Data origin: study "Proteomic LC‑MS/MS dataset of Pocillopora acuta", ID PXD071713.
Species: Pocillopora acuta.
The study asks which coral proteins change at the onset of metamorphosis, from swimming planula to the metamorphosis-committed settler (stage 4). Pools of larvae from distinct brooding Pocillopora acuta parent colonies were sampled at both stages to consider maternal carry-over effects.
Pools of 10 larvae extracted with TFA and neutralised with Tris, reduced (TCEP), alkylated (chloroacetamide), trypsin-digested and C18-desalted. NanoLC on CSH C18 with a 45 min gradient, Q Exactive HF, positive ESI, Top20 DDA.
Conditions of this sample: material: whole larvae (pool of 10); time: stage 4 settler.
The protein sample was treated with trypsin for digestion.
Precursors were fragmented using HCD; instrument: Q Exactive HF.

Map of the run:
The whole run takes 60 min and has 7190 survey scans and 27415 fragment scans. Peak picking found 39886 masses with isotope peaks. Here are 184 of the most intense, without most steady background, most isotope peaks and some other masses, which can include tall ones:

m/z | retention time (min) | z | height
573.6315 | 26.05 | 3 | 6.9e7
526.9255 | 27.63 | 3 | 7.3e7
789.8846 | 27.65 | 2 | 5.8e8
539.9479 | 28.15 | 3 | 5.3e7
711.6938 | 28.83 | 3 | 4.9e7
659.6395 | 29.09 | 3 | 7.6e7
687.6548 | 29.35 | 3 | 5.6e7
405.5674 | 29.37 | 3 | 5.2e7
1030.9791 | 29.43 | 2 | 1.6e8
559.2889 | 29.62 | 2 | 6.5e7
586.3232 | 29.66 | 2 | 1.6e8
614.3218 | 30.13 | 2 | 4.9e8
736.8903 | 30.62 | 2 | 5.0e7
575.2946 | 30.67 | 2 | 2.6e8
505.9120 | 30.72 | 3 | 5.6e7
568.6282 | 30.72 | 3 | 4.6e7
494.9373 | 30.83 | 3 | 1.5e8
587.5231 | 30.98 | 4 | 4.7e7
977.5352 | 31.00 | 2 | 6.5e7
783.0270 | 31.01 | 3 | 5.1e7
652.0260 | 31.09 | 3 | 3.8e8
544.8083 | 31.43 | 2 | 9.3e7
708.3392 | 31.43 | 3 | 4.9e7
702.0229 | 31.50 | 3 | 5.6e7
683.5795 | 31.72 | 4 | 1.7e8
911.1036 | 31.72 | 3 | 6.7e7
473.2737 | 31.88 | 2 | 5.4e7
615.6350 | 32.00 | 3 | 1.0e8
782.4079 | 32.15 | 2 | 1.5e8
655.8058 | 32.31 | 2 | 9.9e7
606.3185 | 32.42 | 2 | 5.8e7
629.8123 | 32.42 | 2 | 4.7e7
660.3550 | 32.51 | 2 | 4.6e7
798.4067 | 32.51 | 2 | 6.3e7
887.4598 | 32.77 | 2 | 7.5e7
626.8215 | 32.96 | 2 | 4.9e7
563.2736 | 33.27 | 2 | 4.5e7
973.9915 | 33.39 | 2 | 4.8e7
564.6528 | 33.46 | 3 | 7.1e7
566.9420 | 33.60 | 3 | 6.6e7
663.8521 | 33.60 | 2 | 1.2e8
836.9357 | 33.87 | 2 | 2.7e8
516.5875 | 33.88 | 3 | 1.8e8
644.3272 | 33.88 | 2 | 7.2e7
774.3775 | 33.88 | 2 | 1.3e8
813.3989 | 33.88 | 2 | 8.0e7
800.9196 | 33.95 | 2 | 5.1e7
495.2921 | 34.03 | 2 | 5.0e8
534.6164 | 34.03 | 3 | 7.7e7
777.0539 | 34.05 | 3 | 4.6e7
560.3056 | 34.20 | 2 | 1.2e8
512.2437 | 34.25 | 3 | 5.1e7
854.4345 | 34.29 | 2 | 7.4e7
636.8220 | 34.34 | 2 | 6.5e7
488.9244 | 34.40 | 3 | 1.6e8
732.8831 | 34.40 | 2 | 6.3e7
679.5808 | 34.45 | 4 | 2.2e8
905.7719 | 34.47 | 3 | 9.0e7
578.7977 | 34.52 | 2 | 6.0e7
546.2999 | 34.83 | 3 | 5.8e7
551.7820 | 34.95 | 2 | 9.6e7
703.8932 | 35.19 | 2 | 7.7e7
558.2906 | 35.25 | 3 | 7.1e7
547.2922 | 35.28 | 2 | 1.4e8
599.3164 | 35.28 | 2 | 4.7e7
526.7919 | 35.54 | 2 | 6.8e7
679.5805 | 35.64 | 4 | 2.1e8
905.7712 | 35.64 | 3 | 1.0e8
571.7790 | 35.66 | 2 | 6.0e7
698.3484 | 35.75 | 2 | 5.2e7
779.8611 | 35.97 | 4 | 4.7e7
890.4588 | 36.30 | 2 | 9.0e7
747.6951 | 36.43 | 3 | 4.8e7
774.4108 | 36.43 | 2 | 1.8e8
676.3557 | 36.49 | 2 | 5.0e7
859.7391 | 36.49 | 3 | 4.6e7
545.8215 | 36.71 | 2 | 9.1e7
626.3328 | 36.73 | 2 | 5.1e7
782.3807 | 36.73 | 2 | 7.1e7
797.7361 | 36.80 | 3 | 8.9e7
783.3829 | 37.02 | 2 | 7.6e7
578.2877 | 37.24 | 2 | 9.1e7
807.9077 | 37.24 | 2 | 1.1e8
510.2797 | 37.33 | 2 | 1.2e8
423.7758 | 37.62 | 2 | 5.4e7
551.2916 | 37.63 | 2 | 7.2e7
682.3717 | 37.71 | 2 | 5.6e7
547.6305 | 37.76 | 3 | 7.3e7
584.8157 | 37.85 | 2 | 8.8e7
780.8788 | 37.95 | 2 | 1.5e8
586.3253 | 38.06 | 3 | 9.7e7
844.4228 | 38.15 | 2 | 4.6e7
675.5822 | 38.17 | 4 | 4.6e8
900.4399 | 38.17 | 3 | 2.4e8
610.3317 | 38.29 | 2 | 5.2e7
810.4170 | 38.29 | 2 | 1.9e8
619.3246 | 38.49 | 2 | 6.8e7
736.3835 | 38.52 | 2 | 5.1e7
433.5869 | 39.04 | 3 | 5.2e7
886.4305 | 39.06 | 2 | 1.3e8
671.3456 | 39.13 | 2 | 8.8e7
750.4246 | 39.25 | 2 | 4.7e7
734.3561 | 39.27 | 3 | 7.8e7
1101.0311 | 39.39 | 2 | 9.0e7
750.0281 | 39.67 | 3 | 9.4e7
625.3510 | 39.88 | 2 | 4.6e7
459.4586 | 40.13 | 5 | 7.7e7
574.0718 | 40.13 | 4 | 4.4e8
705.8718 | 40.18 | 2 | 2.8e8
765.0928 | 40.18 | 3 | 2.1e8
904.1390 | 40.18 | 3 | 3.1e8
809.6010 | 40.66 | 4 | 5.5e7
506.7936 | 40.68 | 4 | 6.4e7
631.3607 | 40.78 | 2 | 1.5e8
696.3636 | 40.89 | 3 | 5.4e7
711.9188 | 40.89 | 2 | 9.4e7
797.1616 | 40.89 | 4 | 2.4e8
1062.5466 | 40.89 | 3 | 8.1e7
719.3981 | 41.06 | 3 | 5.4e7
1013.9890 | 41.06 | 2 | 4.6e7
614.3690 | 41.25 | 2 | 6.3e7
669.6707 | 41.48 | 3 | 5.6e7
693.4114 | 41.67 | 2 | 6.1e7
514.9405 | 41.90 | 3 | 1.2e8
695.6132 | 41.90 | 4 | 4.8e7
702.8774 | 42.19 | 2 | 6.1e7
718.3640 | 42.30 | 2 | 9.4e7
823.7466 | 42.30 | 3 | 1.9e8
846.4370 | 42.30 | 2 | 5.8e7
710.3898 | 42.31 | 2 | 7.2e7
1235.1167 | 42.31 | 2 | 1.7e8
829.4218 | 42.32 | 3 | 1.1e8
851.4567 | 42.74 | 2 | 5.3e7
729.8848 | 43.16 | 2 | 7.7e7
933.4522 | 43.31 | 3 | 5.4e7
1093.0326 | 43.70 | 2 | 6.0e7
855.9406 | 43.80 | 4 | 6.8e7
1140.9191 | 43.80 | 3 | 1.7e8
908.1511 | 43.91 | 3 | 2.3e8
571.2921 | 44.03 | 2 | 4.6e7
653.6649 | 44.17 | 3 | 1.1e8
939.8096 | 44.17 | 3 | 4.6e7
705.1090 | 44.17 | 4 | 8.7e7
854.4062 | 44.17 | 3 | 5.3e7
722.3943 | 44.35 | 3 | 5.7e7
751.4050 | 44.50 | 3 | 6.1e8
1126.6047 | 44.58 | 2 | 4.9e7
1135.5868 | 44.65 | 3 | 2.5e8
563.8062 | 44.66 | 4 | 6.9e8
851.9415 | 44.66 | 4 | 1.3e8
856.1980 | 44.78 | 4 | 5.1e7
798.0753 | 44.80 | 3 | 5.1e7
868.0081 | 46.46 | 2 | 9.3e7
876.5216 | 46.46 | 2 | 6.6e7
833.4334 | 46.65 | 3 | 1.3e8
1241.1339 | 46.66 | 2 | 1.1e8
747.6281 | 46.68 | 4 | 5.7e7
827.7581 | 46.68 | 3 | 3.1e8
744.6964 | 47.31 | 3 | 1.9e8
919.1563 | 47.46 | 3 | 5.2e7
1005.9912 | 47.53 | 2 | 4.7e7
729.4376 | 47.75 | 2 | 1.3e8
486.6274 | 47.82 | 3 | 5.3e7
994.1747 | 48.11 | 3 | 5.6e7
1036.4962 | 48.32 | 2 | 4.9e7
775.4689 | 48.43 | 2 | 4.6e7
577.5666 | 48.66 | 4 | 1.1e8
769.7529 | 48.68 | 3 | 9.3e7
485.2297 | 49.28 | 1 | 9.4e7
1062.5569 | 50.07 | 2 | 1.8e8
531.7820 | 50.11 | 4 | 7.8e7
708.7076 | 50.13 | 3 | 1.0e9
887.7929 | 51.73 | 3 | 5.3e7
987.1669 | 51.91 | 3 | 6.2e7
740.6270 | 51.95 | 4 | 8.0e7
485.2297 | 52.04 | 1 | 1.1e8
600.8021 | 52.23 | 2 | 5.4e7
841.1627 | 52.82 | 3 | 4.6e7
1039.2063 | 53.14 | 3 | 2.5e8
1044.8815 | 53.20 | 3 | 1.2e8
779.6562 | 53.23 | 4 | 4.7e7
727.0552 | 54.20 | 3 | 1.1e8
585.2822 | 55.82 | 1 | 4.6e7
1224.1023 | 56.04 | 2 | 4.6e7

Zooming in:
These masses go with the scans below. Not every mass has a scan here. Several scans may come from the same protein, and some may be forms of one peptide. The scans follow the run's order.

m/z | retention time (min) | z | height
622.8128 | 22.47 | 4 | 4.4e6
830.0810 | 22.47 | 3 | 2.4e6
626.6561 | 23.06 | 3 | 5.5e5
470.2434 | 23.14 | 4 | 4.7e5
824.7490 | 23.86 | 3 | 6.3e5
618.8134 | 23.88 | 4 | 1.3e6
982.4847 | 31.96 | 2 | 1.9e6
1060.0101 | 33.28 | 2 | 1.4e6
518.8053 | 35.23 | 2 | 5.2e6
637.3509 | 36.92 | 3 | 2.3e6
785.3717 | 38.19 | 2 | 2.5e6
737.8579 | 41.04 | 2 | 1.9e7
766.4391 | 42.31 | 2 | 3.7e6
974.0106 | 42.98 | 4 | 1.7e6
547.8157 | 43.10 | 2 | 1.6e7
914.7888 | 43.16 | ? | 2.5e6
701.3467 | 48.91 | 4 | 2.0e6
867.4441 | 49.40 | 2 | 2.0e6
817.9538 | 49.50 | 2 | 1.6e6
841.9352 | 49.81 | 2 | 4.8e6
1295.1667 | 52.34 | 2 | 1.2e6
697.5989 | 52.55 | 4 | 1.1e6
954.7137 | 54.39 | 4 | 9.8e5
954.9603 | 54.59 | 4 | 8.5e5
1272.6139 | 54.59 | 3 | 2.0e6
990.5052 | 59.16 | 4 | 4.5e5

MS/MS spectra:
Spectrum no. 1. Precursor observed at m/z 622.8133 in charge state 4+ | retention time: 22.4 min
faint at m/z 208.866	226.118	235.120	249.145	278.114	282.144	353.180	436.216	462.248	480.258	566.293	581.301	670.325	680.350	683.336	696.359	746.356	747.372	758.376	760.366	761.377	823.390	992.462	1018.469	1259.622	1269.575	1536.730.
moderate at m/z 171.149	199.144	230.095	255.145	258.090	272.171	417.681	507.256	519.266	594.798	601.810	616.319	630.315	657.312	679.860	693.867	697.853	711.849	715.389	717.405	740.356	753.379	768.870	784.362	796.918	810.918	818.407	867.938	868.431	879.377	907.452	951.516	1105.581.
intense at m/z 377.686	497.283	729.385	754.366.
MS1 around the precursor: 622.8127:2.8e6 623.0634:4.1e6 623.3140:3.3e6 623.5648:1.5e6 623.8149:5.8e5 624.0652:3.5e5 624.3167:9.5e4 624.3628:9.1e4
Proposed peptides:
1. VVGPIGGHPHP(+15.99)GPPAAYNPC(+57.02)PQPR [0.20]
2. VVGPIGGHPHPGPP(+15.99)AAYNPC(+57.02)PQPR [0.10]
3. VVGPIGGHPHPGP(+15.99)PAAYNPC(+57.02)PQPR [0.05]
4. something else [0.65]
Localization is not certain.
Marked peaks (top candidate):
- 171.149: a2
- 199.144: b2
- 226.118: int. PQ
- 230.095: int. PC(+57.02)-28
- 235.120: int. HP
- 249.145: y4^2
- 255.145: y2-17
- 258.090: int. PC(+57.02)
- 272.171: y2
- 278.114: int. YN
- 377.686: y6^2
- 436.216: int. P(+15.99)GPPA
- 462.248: int. PIGGH
- 480.258: y4-17
- 497.283: y4
- 507.256: int. P(+15.99)GPPAA
- 657.312: y5
- 693.867: b15^2
- 717.405: b8
- 729.385: b16^2
- 754.366: y6
- 810.918: b17^2
- 867.938: b18^2
- 907.452: b19-18^2
- 951.516: b10

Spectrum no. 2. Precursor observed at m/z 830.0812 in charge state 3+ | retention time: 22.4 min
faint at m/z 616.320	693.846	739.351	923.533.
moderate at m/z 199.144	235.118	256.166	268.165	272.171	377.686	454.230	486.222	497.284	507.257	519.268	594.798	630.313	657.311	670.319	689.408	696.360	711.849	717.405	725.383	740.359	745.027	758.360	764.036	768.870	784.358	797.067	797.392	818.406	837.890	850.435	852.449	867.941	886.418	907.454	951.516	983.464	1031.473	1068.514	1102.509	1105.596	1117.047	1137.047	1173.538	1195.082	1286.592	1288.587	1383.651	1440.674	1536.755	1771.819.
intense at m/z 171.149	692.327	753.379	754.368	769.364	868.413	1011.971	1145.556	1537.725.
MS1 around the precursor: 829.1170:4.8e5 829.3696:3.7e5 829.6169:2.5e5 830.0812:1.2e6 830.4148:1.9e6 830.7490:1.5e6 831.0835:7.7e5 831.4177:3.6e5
Proposed peptides:
1. VVGPIGGHPHPGPP(+15.99)AAYNPC(+57.02)PQPR [0.85]
2. something else [0.15]
Marked peaks:
- 171.149: a2
- 199.144: b2
- 235.118: int. HP
- 256.166: b3
- 268.165: int. GPI
- 272.171: y2
- 377.686: y6^2
- 497.284: y4
- 507.257: int. PGPP(+15.99)AA
- 657.311: y5
- 689.408: a8
- 692.327: y12^2
- 717.405: b8
- 745.027: y21^3
- 754.368: y6
- 764.036: y22^3
- 769.364: y14^2
- 837.890: y15^2
- 867.941: b18^2
- 868.413: y7
- 886.418: y16^2
- 907.454: b19-18^2
- 951.516: b10
- 983.464: y18^2
- 1011.971: y19^2
- 1031.473: y8
- 1068.514: y20^2
- 1102.509: y9
- 1105.596: b12
- 1117.047: y21^2
- 1137.047: y22-17^2
- 1145.556: y22^2
- 1173.538: y10
- 1195.082: y23^2
- 1286.592: y11
- 1383.651: y12
- 1440.674: y13
- 1537.725: y14
- 1771.819: y16

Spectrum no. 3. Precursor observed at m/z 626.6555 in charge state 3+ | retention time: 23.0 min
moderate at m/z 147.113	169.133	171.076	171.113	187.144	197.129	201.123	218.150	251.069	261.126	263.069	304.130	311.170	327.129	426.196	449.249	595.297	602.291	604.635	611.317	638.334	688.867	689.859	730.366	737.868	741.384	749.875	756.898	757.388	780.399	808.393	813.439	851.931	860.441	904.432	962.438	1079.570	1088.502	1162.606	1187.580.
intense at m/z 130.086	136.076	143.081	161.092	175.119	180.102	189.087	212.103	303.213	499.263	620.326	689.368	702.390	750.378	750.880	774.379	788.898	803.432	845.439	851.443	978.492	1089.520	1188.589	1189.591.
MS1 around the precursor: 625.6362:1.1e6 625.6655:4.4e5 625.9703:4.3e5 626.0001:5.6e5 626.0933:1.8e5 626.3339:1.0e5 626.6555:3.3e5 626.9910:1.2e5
Proposed peptides:
1. STIGGHVM(+15.99)YLTGQVDKR [0.99]
Marked peaks:
- 136.076: imm Y
- 161.092: a2
- 171.076: b2-18
- 175.119: y1
- 189.087: b2
- 303.213: y2
- 702.390: y6
- 756.898: y14-64^2
- 788.898: y14^2
- 803.432: y7
- 813.439: y15-64^2
- 845.439: y15^2
- 962.438: b9

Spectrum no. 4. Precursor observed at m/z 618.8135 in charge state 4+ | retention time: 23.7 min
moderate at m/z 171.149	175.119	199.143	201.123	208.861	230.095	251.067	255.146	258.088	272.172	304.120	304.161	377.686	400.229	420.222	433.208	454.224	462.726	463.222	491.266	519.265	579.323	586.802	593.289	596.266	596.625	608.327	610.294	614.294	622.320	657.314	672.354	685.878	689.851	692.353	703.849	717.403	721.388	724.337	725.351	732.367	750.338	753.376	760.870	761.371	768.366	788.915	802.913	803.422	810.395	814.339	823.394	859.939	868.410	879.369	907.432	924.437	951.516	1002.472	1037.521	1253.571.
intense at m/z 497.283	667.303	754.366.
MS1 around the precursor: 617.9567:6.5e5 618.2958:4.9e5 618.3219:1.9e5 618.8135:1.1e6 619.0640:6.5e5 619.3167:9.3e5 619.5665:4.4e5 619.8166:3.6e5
Compared with scan 2, this peptide measures about 16.00 Da lighter. The peaks in common include scan 2's b8, b10, y2, y4, y5, y6, y6^2 and y7. Shifted by that mass, divided by the ion's charge: that scan's b18^2 to 859.939, y14^2 to 761.371.
Proposed peptides:
1. VVGPIGGHPHPGPPAAYNPC(+57.02)PQPR [0.99]
Marked peaks:
- 171.149: a2
- 175.119: y1
- 199.143: b2
- 230.095: int. PC(+57.02)-28
- 255.146: y2-17
- 258.088: int. PC(+57.02)
- 272.172: y2
- 377.686: y6^2
- 400.229: y3
- 420.222: int. PGPPA
- 497.283: y4
- 614.294: int. PPAAYN
- 657.314: y5
- 685.878: b15^2
- 717.403: b8
- 721.388: b16^2
- 754.366: y6
- 761.371: y14^2
- 802.913: b17^2
- 803.422: b17^2+i
- 859.939: b18^2
- 868.410: y7
- 951.516: b10
- 1253.571: y11-17
Another precursor seems to contribute: KHEAIETDIM(+15.99)AYEER, charge 3, m/z 617.62; its peaks: y2 304.161, b5 579.323, y4 596.266, y5 667.303, y6 814.339, b8 924.437, b9 1037.521

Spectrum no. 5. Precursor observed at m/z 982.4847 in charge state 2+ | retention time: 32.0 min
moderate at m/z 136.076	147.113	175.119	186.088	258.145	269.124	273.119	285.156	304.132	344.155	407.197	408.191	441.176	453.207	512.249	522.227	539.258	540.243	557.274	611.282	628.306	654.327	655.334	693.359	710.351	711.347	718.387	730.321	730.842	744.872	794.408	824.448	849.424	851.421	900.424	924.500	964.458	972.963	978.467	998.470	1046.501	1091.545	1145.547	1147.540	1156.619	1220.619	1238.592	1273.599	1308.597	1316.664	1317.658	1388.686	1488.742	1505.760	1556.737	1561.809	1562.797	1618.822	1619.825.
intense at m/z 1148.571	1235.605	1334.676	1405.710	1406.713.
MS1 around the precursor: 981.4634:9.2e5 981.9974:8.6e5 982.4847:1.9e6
Proposed peptides:
1. ASNAGGVAVSGLEM(+15.99)SQNSLR [0.90]
Marked peaks:
- 175.119: y1
- 273.119: b3
- 344.155: b4
- 441.176: b6-17
- 539.258: b7-18
- 540.243: b7-17
- 557.274: b7
- 611.282: b8-17
- 628.306: b8
- 710.351: b9-17
- 744.872: y14-18^2
- 851.421: y7
- 1488.742: y14-18

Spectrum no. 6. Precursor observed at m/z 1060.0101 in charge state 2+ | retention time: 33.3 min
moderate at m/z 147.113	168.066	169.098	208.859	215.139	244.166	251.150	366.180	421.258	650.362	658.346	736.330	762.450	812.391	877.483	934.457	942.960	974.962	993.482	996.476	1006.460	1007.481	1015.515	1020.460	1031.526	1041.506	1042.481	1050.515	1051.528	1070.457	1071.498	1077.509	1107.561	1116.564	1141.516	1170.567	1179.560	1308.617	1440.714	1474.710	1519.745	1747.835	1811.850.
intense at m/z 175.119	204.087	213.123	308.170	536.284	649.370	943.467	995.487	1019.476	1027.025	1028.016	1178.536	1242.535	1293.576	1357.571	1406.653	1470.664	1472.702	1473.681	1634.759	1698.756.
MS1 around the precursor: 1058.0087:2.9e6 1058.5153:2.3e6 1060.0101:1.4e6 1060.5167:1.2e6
Proposed peptides:
1. VAHLDILDTAGQEEFSAM(+15.99)R [0.99]
Marked peaks:
- 175.119: y1
- 308.170: b3
- 366.180: int. HLD
- 421.258: b4
- 536.284: b5
- 649.370: b6
- 762.450: b7
- 877.483: b8
- 942.960: y17-64^2
- 943.467: y17-64^2+i
- 974.962: y17^2
- 1006.460: y9-64
- 1028.016: p-64^2
- 1070.457: y9
- 1141.516: y10
- 1242.535: y11
- 1293.576: y12-64
- 1357.571: y12
- 1406.653: y13-64
- 1470.664: y13
- 1474.710: b14-18
- 1519.745: y14-64
- 1634.759: y15-64
- 1698.756: y15
- 1811.850: y16

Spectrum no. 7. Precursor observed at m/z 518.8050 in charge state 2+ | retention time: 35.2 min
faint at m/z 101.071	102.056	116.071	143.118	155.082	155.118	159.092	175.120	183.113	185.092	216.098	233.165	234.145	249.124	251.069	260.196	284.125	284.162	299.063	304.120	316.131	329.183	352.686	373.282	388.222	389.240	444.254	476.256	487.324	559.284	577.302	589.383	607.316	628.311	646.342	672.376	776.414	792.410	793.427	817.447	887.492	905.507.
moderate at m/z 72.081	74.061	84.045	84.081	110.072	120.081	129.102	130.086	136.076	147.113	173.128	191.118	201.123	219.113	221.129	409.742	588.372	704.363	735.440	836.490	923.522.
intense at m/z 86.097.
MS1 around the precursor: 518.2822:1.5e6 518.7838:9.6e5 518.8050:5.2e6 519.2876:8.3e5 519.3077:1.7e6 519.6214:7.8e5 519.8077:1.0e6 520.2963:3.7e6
Proposed peptides:
1. LSTFTNLLK [0.99]
Marked peaks:
- 74.061: imm T
- 84.081: imm K-17
- 86.097: imm L/I
- 120.081: imm F
- 129.102: y1-18
- 130.086: y1-17
- 147.113: y1
- 173.128: a2
- 183.113: b2-18
- 201.123: b2
- 216.098: int. TN
- 221.129: int. TF-28
- 249.124: int. TF
- 260.196: y2
- 284.162: b3-18
- 329.183: int. TNL
- 373.282: y3
- 409.742: y7-18^2
- 487.324: y4
- 588.372: y5
- 735.440: y6
- 836.490: y7
- 905.507: y8-18
- 923.522: y8

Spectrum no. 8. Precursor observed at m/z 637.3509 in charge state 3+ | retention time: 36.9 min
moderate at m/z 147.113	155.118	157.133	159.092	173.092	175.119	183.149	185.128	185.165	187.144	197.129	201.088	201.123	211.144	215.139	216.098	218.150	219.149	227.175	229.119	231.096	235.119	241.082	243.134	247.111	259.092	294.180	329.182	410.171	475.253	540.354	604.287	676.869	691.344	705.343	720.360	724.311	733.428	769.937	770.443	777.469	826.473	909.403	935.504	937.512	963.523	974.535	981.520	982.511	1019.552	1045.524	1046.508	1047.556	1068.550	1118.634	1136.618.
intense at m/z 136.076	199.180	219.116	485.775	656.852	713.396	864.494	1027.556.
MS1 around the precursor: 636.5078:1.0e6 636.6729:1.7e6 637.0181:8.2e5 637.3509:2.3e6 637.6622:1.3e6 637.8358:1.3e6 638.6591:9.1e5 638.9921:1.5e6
Proposed peptides:
1. EEILLNIDPVRGDSALR [0.90]
Marked peaks:
- 175.119: y1
- 231.096: a2
- 241.082: b2-18
- 259.092: b2
- 485.775: y9^2
- 656.852: y12^2
- 713.396: y13^2
- 769.937: y14^2
- 770.443: y14^2+i
- 826.473: y15^2
- 1068.550: y10-17
- 1136.618: b10

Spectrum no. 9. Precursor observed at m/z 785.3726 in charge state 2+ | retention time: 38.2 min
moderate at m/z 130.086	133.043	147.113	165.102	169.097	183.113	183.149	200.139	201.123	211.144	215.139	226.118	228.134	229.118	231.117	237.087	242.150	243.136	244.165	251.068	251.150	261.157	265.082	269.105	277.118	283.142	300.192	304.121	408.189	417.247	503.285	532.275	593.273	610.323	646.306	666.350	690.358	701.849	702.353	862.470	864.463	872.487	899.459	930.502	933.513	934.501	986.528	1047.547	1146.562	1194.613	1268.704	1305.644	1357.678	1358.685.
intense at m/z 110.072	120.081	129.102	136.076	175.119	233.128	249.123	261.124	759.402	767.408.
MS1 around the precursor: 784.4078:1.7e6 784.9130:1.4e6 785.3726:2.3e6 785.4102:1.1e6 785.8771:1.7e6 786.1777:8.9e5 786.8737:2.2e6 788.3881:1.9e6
Proposed peptides:
1. EFFC(+57.02)NLLNDNGVK [0.99]
Marked peaks:
- 120.081: imm F
- 129.102: y1-18
- 130.086: y1-17
- 133.043: imm C(cam)
- 147.113: y1
- 249.123: a2
- 277.118: b2
- 417.247: y4
- 532.275: y5
- 759.402: y7
- 872.487: y8
- 986.528: y9
- 1146.562: y10

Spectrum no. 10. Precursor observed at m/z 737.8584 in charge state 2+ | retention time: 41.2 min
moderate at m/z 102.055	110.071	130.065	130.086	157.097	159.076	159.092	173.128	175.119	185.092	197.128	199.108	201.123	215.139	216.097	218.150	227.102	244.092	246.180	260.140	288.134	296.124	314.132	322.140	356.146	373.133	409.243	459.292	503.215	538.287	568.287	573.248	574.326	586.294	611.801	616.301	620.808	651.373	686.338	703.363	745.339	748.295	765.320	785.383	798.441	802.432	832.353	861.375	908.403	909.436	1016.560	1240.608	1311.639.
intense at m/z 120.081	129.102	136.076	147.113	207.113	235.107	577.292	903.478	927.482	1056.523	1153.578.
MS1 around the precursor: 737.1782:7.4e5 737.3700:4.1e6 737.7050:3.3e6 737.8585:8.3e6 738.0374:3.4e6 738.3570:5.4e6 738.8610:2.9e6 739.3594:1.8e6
Proposed peptides:
1. YASPEEFLEYVK [0.99]
Marked peaks:
- 102.055: imm E
- 120.081: imm F
- 129.102: y1-18
- 130.086: y1-17
- 136.076: imm Y
- 147.113: y1
- 157.097: int. SP-28
- 159.076: int. AS
- 185.092: int. SP
- 199.108: int. PE-28
- 207.113: a2
- 227.102: int. PE
- 235.107: b2
- 246.180: y2
- 296.124: int. SPE-18
- 314.132: int. SPE
- 322.140: b3
- 356.146: int. PEE
- 409.243: y3
- 503.215: int. PEEF
- 538.287: y4
- 568.287: y9-18^2
- 577.292: y9^2
- 611.801: y10-18^2
- 616.301: int. PEEFL
- 620.808: y10^2
- 651.373: y5
- 745.339: int. PEEFLE
- 798.441: y6
- 927.482: y7
- 1056.523: y8
- 1153.578: y9
- 1240.608: y10
- 1311.639: y11

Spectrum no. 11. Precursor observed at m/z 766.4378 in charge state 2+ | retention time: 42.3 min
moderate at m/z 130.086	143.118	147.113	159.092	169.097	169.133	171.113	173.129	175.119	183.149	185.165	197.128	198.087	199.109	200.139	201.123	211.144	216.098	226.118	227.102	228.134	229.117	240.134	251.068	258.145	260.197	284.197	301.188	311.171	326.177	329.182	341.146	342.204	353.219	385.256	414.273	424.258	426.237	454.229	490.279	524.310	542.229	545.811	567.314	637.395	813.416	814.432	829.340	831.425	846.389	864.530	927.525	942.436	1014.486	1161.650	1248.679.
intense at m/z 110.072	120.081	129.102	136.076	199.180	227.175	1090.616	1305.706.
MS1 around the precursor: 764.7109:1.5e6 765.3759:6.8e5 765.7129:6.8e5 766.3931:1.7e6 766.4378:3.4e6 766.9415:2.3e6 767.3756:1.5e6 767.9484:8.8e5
Proposed peptides:
1. LLGSAPENIITYLK [0.99]
Marked peaks:
- 129.102: y1-18
- 130.086: y1-17
- 136.076: imm Y
- 143.118: int. LG-28
- 147.113: y1
- 169.097: int. AP
- 171.113: int. LG
- 198.087: int. GSA-18
- 199.109: int. PE-28
- 199.180: a2
- 200.139: int. NI-28
- 216.098: int. GSA
- 227.102: int. PE
- 227.175: b2
- 228.134: int. NI
- 240.134: int. LGS-18
- 258.145: int. LGS
- 260.197: y2
- 284.197: b3
- 329.182: int. LGSA
- 341.146: int. PEN
- 353.219: b4-18
- 424.258: b5-18
- 454.229: int. PENI
- 524.310: y4
- 545.811: y9^2
- 567.314: int. PENII
- 637.395: y5
- 1090.616: y9
- 1161.650: y10
- 1248.679: y11
- 1305.706: y12

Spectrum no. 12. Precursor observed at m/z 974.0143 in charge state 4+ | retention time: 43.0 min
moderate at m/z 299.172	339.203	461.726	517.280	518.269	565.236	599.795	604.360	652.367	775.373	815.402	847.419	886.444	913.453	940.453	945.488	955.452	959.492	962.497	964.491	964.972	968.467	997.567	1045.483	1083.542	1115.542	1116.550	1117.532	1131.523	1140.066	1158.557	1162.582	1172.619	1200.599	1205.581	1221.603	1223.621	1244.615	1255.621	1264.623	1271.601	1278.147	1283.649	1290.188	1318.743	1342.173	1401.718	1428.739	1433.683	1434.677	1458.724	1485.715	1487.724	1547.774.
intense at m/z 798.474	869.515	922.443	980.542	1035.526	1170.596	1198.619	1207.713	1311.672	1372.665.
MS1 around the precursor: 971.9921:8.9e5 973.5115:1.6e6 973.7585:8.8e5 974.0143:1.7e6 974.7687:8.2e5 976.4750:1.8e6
Proposed peptides:
1. HDPSQPLFLYLPYQAVHSANYIQPLQAPPSEIKK via the M+3 peak [0.90]
Marked peaks:
- 299.172: int. QAV
- 339.203: int. QPL
- 461.726: b8^2
- 518.269: b9^2
- 565.236: b5
- 599.795: b10^2
- 604.360: y5
- 652.367: int. PPSEIK
- 775.373: b7
- 798.474: y7
- 869.515: y8
- 922.443: b8
- 980.542: y9-17
- 997.567: y9
- 1035.526: b9
- 1140.066: b20^2
- 1207.713: y11
- 1221.603: b21^2
- 1278.147: b22^2
- 1290.188: y23^2
- 1311.672: b11
- 1318.743: y12-17
- 1342.173: b23^2

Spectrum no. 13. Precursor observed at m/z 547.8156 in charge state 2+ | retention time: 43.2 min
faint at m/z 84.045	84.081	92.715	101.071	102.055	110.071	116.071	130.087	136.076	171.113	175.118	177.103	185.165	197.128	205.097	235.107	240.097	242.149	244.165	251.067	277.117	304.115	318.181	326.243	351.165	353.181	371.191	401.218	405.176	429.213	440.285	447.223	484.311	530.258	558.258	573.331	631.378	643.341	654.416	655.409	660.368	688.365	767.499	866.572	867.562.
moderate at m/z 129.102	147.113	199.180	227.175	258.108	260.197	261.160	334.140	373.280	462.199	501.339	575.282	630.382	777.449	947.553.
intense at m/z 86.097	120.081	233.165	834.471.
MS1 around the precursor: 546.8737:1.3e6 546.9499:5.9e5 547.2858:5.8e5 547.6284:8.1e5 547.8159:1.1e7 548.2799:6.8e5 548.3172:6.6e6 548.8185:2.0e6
Proposed peptides:
1. FLGFEQILK [0.99]
Marked peaks:
- 84.045: imm E-18
- 84.081: imm K-17
- 86.097: imm L/I
- 101.071: imm Q
- 102.055: imm E
- 120.081: imm F
- 129.102: y1-18
- 130.087: y1-17
- 147.113: y1
- 171.113: int. LG
- 177.103: int. GF-28
- 199.180: int. IL-28
- 205.097: int. GF
- 227.175: int. IL
- 233.165: a2
- 240.097: int. EQ-18
- 242.149: int. QI
- 258.108: int. EQ
- 260.197: y2
- 261.160: b2
- 277.117: int. FE
- 318.181: b3
- 334.140: int. GFE
- 353.181: int. EQI-18
- 371.191: int. EQI
- 373.280: y3
- 405.176: int. FEQ
- 447.223: int. LGFE
- 462.199: int. GFEQ
- 484.311: y4-17
- 501.339: y4
- 630.382: y5
- 777.449: y6
- 834.471: y7
- 947.553: y8

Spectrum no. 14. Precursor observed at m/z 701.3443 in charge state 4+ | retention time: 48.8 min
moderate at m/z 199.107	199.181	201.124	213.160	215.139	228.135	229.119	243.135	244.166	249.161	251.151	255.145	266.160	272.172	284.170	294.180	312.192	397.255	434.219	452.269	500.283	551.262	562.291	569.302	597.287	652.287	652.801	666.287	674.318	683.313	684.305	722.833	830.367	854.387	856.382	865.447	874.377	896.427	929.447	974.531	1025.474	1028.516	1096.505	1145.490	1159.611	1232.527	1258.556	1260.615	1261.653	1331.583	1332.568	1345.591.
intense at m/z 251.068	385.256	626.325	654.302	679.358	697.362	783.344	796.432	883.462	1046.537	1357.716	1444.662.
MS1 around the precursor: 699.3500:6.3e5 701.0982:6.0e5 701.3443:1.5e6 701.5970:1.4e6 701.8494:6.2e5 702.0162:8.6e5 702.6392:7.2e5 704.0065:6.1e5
Proposed peptides:
1. VSM(+15.99)DLMHVTDWLPTLYSVAGGDIHK via the M+1 peak [0.50]
2. VSMDLM(+15.99)HVTDWLPTLYSVAGGDIHK via the M+1 peak [0.50]
Localization is not certain.
Marked peaks (top candidate):
- 199.107: int. PT
- 201.124: int. VT
- 215.139: int. TL
- 228.135: int. VAG
- 229.119: int. DL
- 251.151: int. IH
- 266.160: y2-18
- 284.170: y2
- 294.180: int. LPT-18
- 312.192: int. LPT
- 397.255: y3
- 562.291: int. PTLYS
- 569.302: y5
- 626.325: y6
- 666.287: b11^2
- 679.358: y13^2
- 697.362: y7
- 722.833: b12^2
- 796.432: y8
- 865.447: y9-18
- 883.462: y9
- 1028.516: y10-18
- 1046.537: y10
- 1145.490: b10
- 1159.611: y11
- 1331.583: b11
- 1357.716: y13
- 1444.662: b12

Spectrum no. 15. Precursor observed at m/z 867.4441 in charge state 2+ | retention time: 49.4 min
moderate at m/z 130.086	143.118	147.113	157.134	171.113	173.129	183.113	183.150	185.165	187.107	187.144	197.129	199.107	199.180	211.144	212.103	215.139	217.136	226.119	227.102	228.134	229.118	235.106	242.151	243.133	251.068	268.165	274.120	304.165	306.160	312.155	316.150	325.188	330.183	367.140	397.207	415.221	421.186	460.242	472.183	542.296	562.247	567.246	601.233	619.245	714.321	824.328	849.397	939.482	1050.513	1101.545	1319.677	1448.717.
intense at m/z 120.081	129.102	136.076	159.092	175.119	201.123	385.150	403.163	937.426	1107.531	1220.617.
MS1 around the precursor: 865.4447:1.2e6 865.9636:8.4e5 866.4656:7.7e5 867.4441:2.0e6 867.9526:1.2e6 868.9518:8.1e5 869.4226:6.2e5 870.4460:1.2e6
Proposed peptides:
1. VSVEVLGIIFDEEER [0.90]
Marked peaks:
- 120.081: imm F
- 175.119: y1
- 187.107: b2
- 268.165: b3-18
- 304.165: y2
- 316.150: int. SVE
- 397.207: b4-18
- 415.221: b4
- 562.247: y4
- 824.328: y6
- 937.426: y7
- 1050.513: y8
- 1107.531: y9
- 1220.617: y10
- 1319.677: y11
- 1448.717: y12

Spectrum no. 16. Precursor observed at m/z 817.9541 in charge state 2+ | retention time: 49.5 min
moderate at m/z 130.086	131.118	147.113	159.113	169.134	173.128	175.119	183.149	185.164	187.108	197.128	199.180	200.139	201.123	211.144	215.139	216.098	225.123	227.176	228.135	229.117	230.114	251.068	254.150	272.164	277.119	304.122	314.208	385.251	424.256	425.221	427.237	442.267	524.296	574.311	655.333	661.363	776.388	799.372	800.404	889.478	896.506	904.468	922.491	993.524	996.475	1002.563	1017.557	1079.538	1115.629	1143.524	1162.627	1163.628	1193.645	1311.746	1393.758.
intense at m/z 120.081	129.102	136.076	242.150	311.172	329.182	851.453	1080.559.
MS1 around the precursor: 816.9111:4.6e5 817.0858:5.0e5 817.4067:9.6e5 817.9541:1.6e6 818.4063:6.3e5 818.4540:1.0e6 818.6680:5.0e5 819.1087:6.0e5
Proposed peptides:
1. LQSLISAAPVMVFMK [0.99]
Marked peaks:
- 120.081: imm F
- 129.102: y1-18
- 130.086: y1-17
- 147.113: y1
- 169.134: int. PV-28
- 173.128: int. SL-28
- 197.128: int. PV
- 199.180: int. LI-28
- 201.123: int. SL
- 216.098: int. QS
- 225.123: b2-17
- 227.176: int. LI
- 230.114: int. SAA
- 242.150: b2
- 311.172: b3-18
- 314.208: int. SLI
- 329.182: b3
- 424.256: b4-18
- 425.221: y3
- 427.237: int. PVMV
- 442.267: b4
- 524.296: y4
- 655.333: y5
- 851.453: y7
- 922.491: y8
- 993.524: y9
- 1080.559: y10
- 1193.645: y11
- 1393.758: y13

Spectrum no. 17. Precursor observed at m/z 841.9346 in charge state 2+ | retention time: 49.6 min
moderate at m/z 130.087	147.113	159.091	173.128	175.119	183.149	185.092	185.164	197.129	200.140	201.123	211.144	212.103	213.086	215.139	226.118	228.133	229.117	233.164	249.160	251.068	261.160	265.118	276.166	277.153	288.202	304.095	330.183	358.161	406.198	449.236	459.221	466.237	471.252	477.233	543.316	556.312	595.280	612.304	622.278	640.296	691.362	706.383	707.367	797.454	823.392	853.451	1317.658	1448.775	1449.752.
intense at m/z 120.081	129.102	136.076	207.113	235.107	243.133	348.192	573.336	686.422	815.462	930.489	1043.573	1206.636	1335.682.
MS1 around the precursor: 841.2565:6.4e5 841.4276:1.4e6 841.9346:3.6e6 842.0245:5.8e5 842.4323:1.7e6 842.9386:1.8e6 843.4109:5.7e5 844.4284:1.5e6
Proposed peptides:
1. SFLEYIDELPSLTR [0.99]
Marked peaks:
- 120.081: imm F
- 136.076: imm Y
- 173.128: int. SL-28
- 175.119: y1
- 183.149: int. LP-28
- 185.092: int. PS
- 197.129: int. LT-18
- 201.123: int. SL
- 207.113: a2
- 211.144: int. LP
- 215.139: int. LT
- 229.117: int. ID
- 233.164: int. FL-28
- 235.107: b2
- 243.133: int. LE
- 249.160: int. YI-28
- 261.160: int. FL
- 276.166: y2
- 277.153: int. YI
- 330.183: b3-18
- 348.192: b3
- 358.161: int. IDE
- 406.198: int. LEY
- 449.236: a4
- 459.221: b4-18
- 477.233: b4
- 556.312: y5-17
- 573.336: y5
- 612.304: a5
- 640.296: b5
- 686.422: y6
- 797.454: y7-18
- 815.462: y7
- 930.489: y8
- 1043.573: y9
- 1206.636: y10
- 1317.658: y11-18
- 1335.682: y11
- 1448.775: y12

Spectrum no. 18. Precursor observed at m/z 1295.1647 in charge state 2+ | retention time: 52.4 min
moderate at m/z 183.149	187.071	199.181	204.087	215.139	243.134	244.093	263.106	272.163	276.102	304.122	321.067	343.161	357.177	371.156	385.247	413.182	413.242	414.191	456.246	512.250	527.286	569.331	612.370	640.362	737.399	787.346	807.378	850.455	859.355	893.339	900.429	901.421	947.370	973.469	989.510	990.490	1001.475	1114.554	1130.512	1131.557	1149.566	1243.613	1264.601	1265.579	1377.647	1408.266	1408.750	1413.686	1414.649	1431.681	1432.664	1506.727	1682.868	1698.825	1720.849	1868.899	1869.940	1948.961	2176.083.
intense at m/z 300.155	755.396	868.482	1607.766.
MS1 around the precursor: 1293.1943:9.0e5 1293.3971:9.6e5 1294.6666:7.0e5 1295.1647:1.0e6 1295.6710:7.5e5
Proposed peptides:
1. GELIGGIDIITELDKDGELESTLTG via the M+1 peak [0.99]
Marked peaks:
- 187.071: b2
- 272.163: a3
- 300.155: b3
- 343.161: int. GGID
- 385.247: a4
- 413.242: b4
- 527.286: b6
- 612.370: a7
- 640.362: b7
- 755.396: b8
- 850.455: b9-18
- 868.482: b9
- 1131.557: y11-18
- 1149.566: y11
- 1264.601: y12
- 1506.727: y14
- 1607.766: y15
- 1682.868: b16
- 1720.849: y16
- 1948.961: y18
- 2176.083: y21

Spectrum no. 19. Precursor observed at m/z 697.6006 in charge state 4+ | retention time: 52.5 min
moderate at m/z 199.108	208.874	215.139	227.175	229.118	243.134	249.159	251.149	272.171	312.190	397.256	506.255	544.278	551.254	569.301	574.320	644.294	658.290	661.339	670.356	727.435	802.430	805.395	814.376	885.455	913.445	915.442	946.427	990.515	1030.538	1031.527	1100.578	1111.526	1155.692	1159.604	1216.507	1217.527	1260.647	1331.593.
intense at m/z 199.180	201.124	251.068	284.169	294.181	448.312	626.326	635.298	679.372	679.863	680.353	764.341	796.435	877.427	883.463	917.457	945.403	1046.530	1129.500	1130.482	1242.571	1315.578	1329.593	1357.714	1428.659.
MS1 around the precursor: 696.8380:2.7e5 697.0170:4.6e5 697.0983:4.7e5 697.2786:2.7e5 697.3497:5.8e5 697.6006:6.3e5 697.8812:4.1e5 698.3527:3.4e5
Proposed peptides:
1. VSMDLMHVTDWLPTLYSVAGGDIHK via the M+2 peak [0.99]
Marked peaks:
- 284.169: y2
- 294.181: int. LPT-18
- 312.190: int. LPT
- 397.256: y3
- 569.301: y5
- 626.326: y6
- 658.290: b11^2
- 670.356: y13-18^2
- 679.372: y13^2
- 796.435: y8
- 883.463: y9
- 913.445: b8
- 1046.530: y10
- 1129.500: b10
- 1159.604: y11
- 1260.647: y12
- 1315.578: b11
- 1357.714: y13
- 1428.659: b12

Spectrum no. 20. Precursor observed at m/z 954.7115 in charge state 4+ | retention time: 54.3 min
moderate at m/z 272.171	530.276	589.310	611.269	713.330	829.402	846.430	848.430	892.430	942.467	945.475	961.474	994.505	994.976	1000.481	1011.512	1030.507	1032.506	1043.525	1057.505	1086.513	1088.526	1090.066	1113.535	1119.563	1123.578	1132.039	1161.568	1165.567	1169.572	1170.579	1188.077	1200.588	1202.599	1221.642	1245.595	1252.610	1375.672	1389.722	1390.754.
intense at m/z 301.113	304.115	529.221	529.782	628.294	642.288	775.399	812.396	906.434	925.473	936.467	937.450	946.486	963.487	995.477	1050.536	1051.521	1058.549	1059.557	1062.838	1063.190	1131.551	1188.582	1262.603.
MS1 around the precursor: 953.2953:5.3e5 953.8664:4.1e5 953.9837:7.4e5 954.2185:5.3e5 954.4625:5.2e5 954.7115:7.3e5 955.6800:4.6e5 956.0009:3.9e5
Proposed peptides:
1. DANIDVPPQGFDAVIC(+57.02)LGNSFAHLPDFQGDLTNQK via the M+2 peak [0.85]
2. something else [0.15]
Marked peaks:
- 301.113: b3
- 529.221: b5
- 611.269: b6-17
- 628.294: b6
- 642.288: int. PPQGFD
- 775.399: y7
- 936.467: y25^3
- 994.976: y18^2
- 995.477: y18^2+i
- 1030.507: y28^3
- 1032.506: y9-18
- 1050.536: y9
- 1051.521: y19^2
- 1062.838: y29^3
- 1131.551: y20^2
- 1165.567: y10
- 1188.077: y21^2
- 1188.582: y21^2+i
- 1245.595: y11-17
- 1262.603: y11
- 1375.672: y12

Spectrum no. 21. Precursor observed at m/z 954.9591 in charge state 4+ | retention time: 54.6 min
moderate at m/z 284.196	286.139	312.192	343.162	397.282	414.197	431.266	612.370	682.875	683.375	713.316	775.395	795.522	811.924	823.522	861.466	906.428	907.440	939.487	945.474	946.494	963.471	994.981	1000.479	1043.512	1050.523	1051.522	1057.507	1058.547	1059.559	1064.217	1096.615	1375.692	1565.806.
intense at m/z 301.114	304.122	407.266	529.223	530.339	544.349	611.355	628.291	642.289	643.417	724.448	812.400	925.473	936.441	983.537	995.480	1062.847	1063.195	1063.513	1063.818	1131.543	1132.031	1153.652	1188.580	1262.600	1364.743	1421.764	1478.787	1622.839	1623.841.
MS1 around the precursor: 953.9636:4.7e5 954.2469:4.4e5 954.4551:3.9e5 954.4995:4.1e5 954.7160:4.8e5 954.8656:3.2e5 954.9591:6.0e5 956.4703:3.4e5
Proposed peptides:
1. DANIDVPPQGFDAVIC(+57.02)LGNSFAHLPDFQGDLTNQK via the M+3 peak [0.65]
2. DANIDVPPQGFDAVIC(+57.02)LGN(+0.98)SFAHLPDFQGDLTNQK via the M+2 peak [0.15]
3. DANIDVPPQ(+0.98)GFDAVIC(+57.02)LGNSFAHLPDFQGDLTNQK via the M+2 peak [0.10]
The extra dalton could be deamidation or an isotope peak.
Marked peaks (top candidate):
- 284.196: int. AVI
- 286.139: int. DAV
- 301.114: b3
- 343.162: int. NID
- 414.197: b4
- 529.223: b5
- 628.291: b6
- 642.289: int. PPQGFD
- 775.395: y7
- 936.441: y25^3
- 994.981: y18^2
- 995.480: y18^2+i
- 1050.523: y9
- 1051.522: y19^2
- 1062.847: y29^3
- 1131.543: y20^2
- 1262.600: y11
- 1375.692: y12

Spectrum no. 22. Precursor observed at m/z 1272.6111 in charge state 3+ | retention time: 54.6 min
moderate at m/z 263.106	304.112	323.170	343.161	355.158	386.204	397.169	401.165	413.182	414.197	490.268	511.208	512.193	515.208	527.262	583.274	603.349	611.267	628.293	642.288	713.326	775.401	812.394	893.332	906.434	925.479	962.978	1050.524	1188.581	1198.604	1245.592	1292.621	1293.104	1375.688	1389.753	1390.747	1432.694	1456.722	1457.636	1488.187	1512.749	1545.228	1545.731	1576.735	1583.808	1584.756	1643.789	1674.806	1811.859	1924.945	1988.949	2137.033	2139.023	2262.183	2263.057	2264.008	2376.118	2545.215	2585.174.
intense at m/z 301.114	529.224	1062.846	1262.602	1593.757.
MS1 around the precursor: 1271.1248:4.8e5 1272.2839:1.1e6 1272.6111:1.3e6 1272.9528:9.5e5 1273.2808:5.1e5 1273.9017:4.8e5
Proposed peptides:
1. DANIDVPPQGFDAVIC(+57.02)LGNSFAHLPDFQGDLTNQK via the M+2 peak [0.95]
Marked peaks:
- 301.114: b3
- 323.170: int. PPQ
- 343.161: int. NID
- 386.204: a4
- 397.169: b4-17
- 414.197: b4
- 490.268: y4
- 511.208: b5-18
- 512.193: b5-17
- 527.262: int. PPQGF
- 529.224: b5
- 583.274: y10^2
- 603.349: y5
- 611.267: b6-17
- 628.293: b6
- 642.288: int. PPQGFD
- 775.401: y7
- 1050.524: y9
- 1245.592: y11-17
- 1262.602: y11
- 1375.688: y12
- 1432.694: y26^2
- 1488.187: y27-17^2
- 1512.749: y13
- 1545.228: y28^2
- 1545.731: y28^2+i
- 1583.808: y14
- 1584.756: y29-18^2
- 1593.757: y29^2
- 1988.949: y18
- 2545.215: y23

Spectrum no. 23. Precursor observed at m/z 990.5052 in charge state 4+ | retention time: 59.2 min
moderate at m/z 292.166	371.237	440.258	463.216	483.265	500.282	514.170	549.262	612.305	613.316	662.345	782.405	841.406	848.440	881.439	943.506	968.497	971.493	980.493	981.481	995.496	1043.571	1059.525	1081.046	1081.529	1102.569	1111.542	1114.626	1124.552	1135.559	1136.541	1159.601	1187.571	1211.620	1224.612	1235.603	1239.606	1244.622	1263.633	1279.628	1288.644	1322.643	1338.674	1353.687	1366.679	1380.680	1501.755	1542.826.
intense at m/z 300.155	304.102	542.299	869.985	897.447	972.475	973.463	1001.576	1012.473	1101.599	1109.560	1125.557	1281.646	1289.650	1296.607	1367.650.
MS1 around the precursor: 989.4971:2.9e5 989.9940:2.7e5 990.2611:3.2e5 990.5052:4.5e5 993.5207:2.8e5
Proposed peptides:
1. DLAYKPGVVSALVTMYSHLGDISSAVGVLDDAVEHAQK via the M+3 peak [0.90]
Marked peaks:
- 300.155: b3
- 463.216: b4
- 483.265: y4
- 542.299: b11-18^2
- 612.305: y5
- 782.405: y7
- 897.447: y8
- 1012.473: y9
- 1081.046: y21^2
- 1101.599: b11
- 1109.560: b21^2
- 1124.552: y22^2
- 1125.557: y10
- 1224.612: y11
- 1244.622: b24-17^2
- 1263.633: y12-18
- 1279.628: b25-18^2
- 1281.646: y12
- 1288.644: b25^2
- 1366.679: b27^2

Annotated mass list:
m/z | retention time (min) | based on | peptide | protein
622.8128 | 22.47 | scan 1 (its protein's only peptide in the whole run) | VVGPIGGHPHP(+15.99)GPPAAYNPC(+57.02)PQPR (only a guess) | Uncharacterized protein (A0AAU9XQI9), if the peptide is right (rests on one peptide)
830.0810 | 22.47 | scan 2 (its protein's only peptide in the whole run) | VVGPIGGHPHPGPP(+15.99)AAYNPC(+57.02)PQPR | Uncharacterized protein (A0AAU9XQI9) (rests on one peptide)
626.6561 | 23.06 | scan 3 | STIGGHVM(+15.99)YLTGQVDKR | Tr-type G domain-containing protein (A0A3M6UGD7)
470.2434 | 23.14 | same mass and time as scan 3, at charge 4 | STIGGHVM(+15.99)YLTGQVDKR | Tr-type G domain-containing protein (A0A3M6UGD7)
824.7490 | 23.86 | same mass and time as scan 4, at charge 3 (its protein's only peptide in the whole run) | VVGPIGGHPHPGPPAAYNPC(+57.02)PQPR | Uncharacterized protein (A0AAU9XQI9) (rests on one peptide)
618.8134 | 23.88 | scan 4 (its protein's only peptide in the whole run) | VVGPIGGHPHPGPPAAYNPC(+57.02)PQPR | Uncharacterized protein (A0AAU9XQI9) (rests on one peptide)
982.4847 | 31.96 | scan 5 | ASNAGGVAVSGLEM(+15.99)SQNSLR | a variant or close relative of Glutamate dehydrogenase (A0A3M6TAE4)
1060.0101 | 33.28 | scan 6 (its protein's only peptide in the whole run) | VAHLDILDTAGQEEFSAM(+15.99)R | Small monomeric GTPase (A0A3M6TKM7) (rests on one peptide)
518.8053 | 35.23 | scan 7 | LSTFTNLLK | Glycine N-methyltransferase (A0A3M6UJI5)
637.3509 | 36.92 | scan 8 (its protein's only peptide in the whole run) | EEILLNIDPVRGDSALR | Sulfatase N-terminal domain-containing protein (A0A3M6UTT0) (rests on one peptide)
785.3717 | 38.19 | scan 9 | EFFC(+57.02)NLLNDNGVK | Glycine N-methyltransferase (A0A3M6UJI5)
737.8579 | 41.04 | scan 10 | YASPEEFLEYVK | Glutamate dehydrogenase (A0A3M6TAE4)
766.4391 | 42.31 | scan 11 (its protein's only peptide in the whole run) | LLGSAPENIITYLK | folate gamma-glutamyl hydrolase (A0AAU9X5N3) (rests on one peptide)
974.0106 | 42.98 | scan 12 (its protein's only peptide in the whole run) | HDPSQPLFLYLPYQAVHSANYIQPLQAPPSEIKK via the M+3 peak | Sulfatase N-terminal domain-containing protein (A0A3M6UTT0) (rests on one peptide)
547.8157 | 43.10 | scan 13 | FLGFEQILK | Glutamate dehydrogenase (A0A3M6TAE4)
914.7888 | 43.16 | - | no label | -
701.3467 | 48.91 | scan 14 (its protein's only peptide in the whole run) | VSM(+15.99)DLMHVTDWLPTLYSVAGGDIHK via the M+1 peak (site uncertain) | Sulfatase N-terminal domain-containing protein (A0A3M6UTT0) (rests on one peptide)
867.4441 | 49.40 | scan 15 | VSVEVLGIIFDEEER | Tr-type G domain-containing protein (A0A3M6UGD7)
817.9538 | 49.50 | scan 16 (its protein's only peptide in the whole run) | LQSLISAAPVMVFMK | Thioredoxin domain-containing protein (A0A3M6U1M0) (rests on one peptide)
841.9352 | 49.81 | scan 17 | SFLEYIDELPSLTR | Tr-type G domain-containing protein (A0A3M6UGD7)
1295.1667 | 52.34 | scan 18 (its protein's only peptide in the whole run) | GELIGGIDIITELDKDGELESTLTG via the M+1 peak | Thioredoxin domain-containing protein (A0A3M6U1M0) (rests on one peptide)
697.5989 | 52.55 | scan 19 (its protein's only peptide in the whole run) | VSMDLMHVTDWLPTLYSVAGGDIHK via the M+2 peak | Sulfatase N-terminal domain-containing protein (A0A3M6UTT0) (rests on one peptide)
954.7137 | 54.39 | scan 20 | DANIDVPPQGFDAVIC(+57.02)LGNSFAHLPDFQGDLTNQK via the M+2 peak | Glycine N-methyltransferase (A0A3M6UJI5)
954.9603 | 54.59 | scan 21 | DANIDVPPQGFDAVIC(+57.02)LGNSFAHLPDFQGDLTNQK via the M+3 peak (uncertain) | Glycine N-methyltransferase (A0A3M6UJI5)
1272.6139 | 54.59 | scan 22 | DANIDVPPQGFDAVIC(+57.02)LGNSFAHLPDFQGDLTNQK via the M+2 peak | Glycine N-methyltransferase (A0A3M6UJI5)
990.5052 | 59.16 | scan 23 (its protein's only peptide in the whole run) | DLAYKPGVVSALVTMYSHLGDISSAVGVLDDAVEHAQK via the M+3 peak | Signal recognition particle subunit SRP72 (A0A3M6UYS0) (rests on one peptide)

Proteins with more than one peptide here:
- Scans 3, 15 and 17: 3 peptides of Tr-type G domain-containing protein (pdam_00004235, A0A3M6UGD7, Pocillopora damicornis). These scans cover residues 161-177, 337-350 and 393-407 of its 539 residues.
- Scans 5, 10 and 13: 3 peptides of Glutamate dehydrogenase (pdam_00010910, A0A3M6TAE4, Pocillopora damicornis) or of its close relatives.
- Scans 7, 9, 20, 21 and 22: 3 peptides of Glycine N-methyltransferase (pdam_00022364, A0A3M6UJI5, Pocillopora damicornis). These scans cover residues 47-59, 123-157 and 264-272 of its 317 residues.
- Scans 8, 12, 14 and 19: 3 peptides of Sulfatase N-terminal domain-containing protein (pdam_00016150, A0A3M6UTT0, Pocillopora damicornis). These scans cover residues 358-382, 404-420 and 869-902 of its 1691 residues.
- Scans 16 and 18: 2 peptides of Thioredoxin domain-containing protein (pdam_00002156, A0A3M6U1M0, Pocillopora damicornis). These scans cover residues 231-245 and 302-326 of its 326 residues.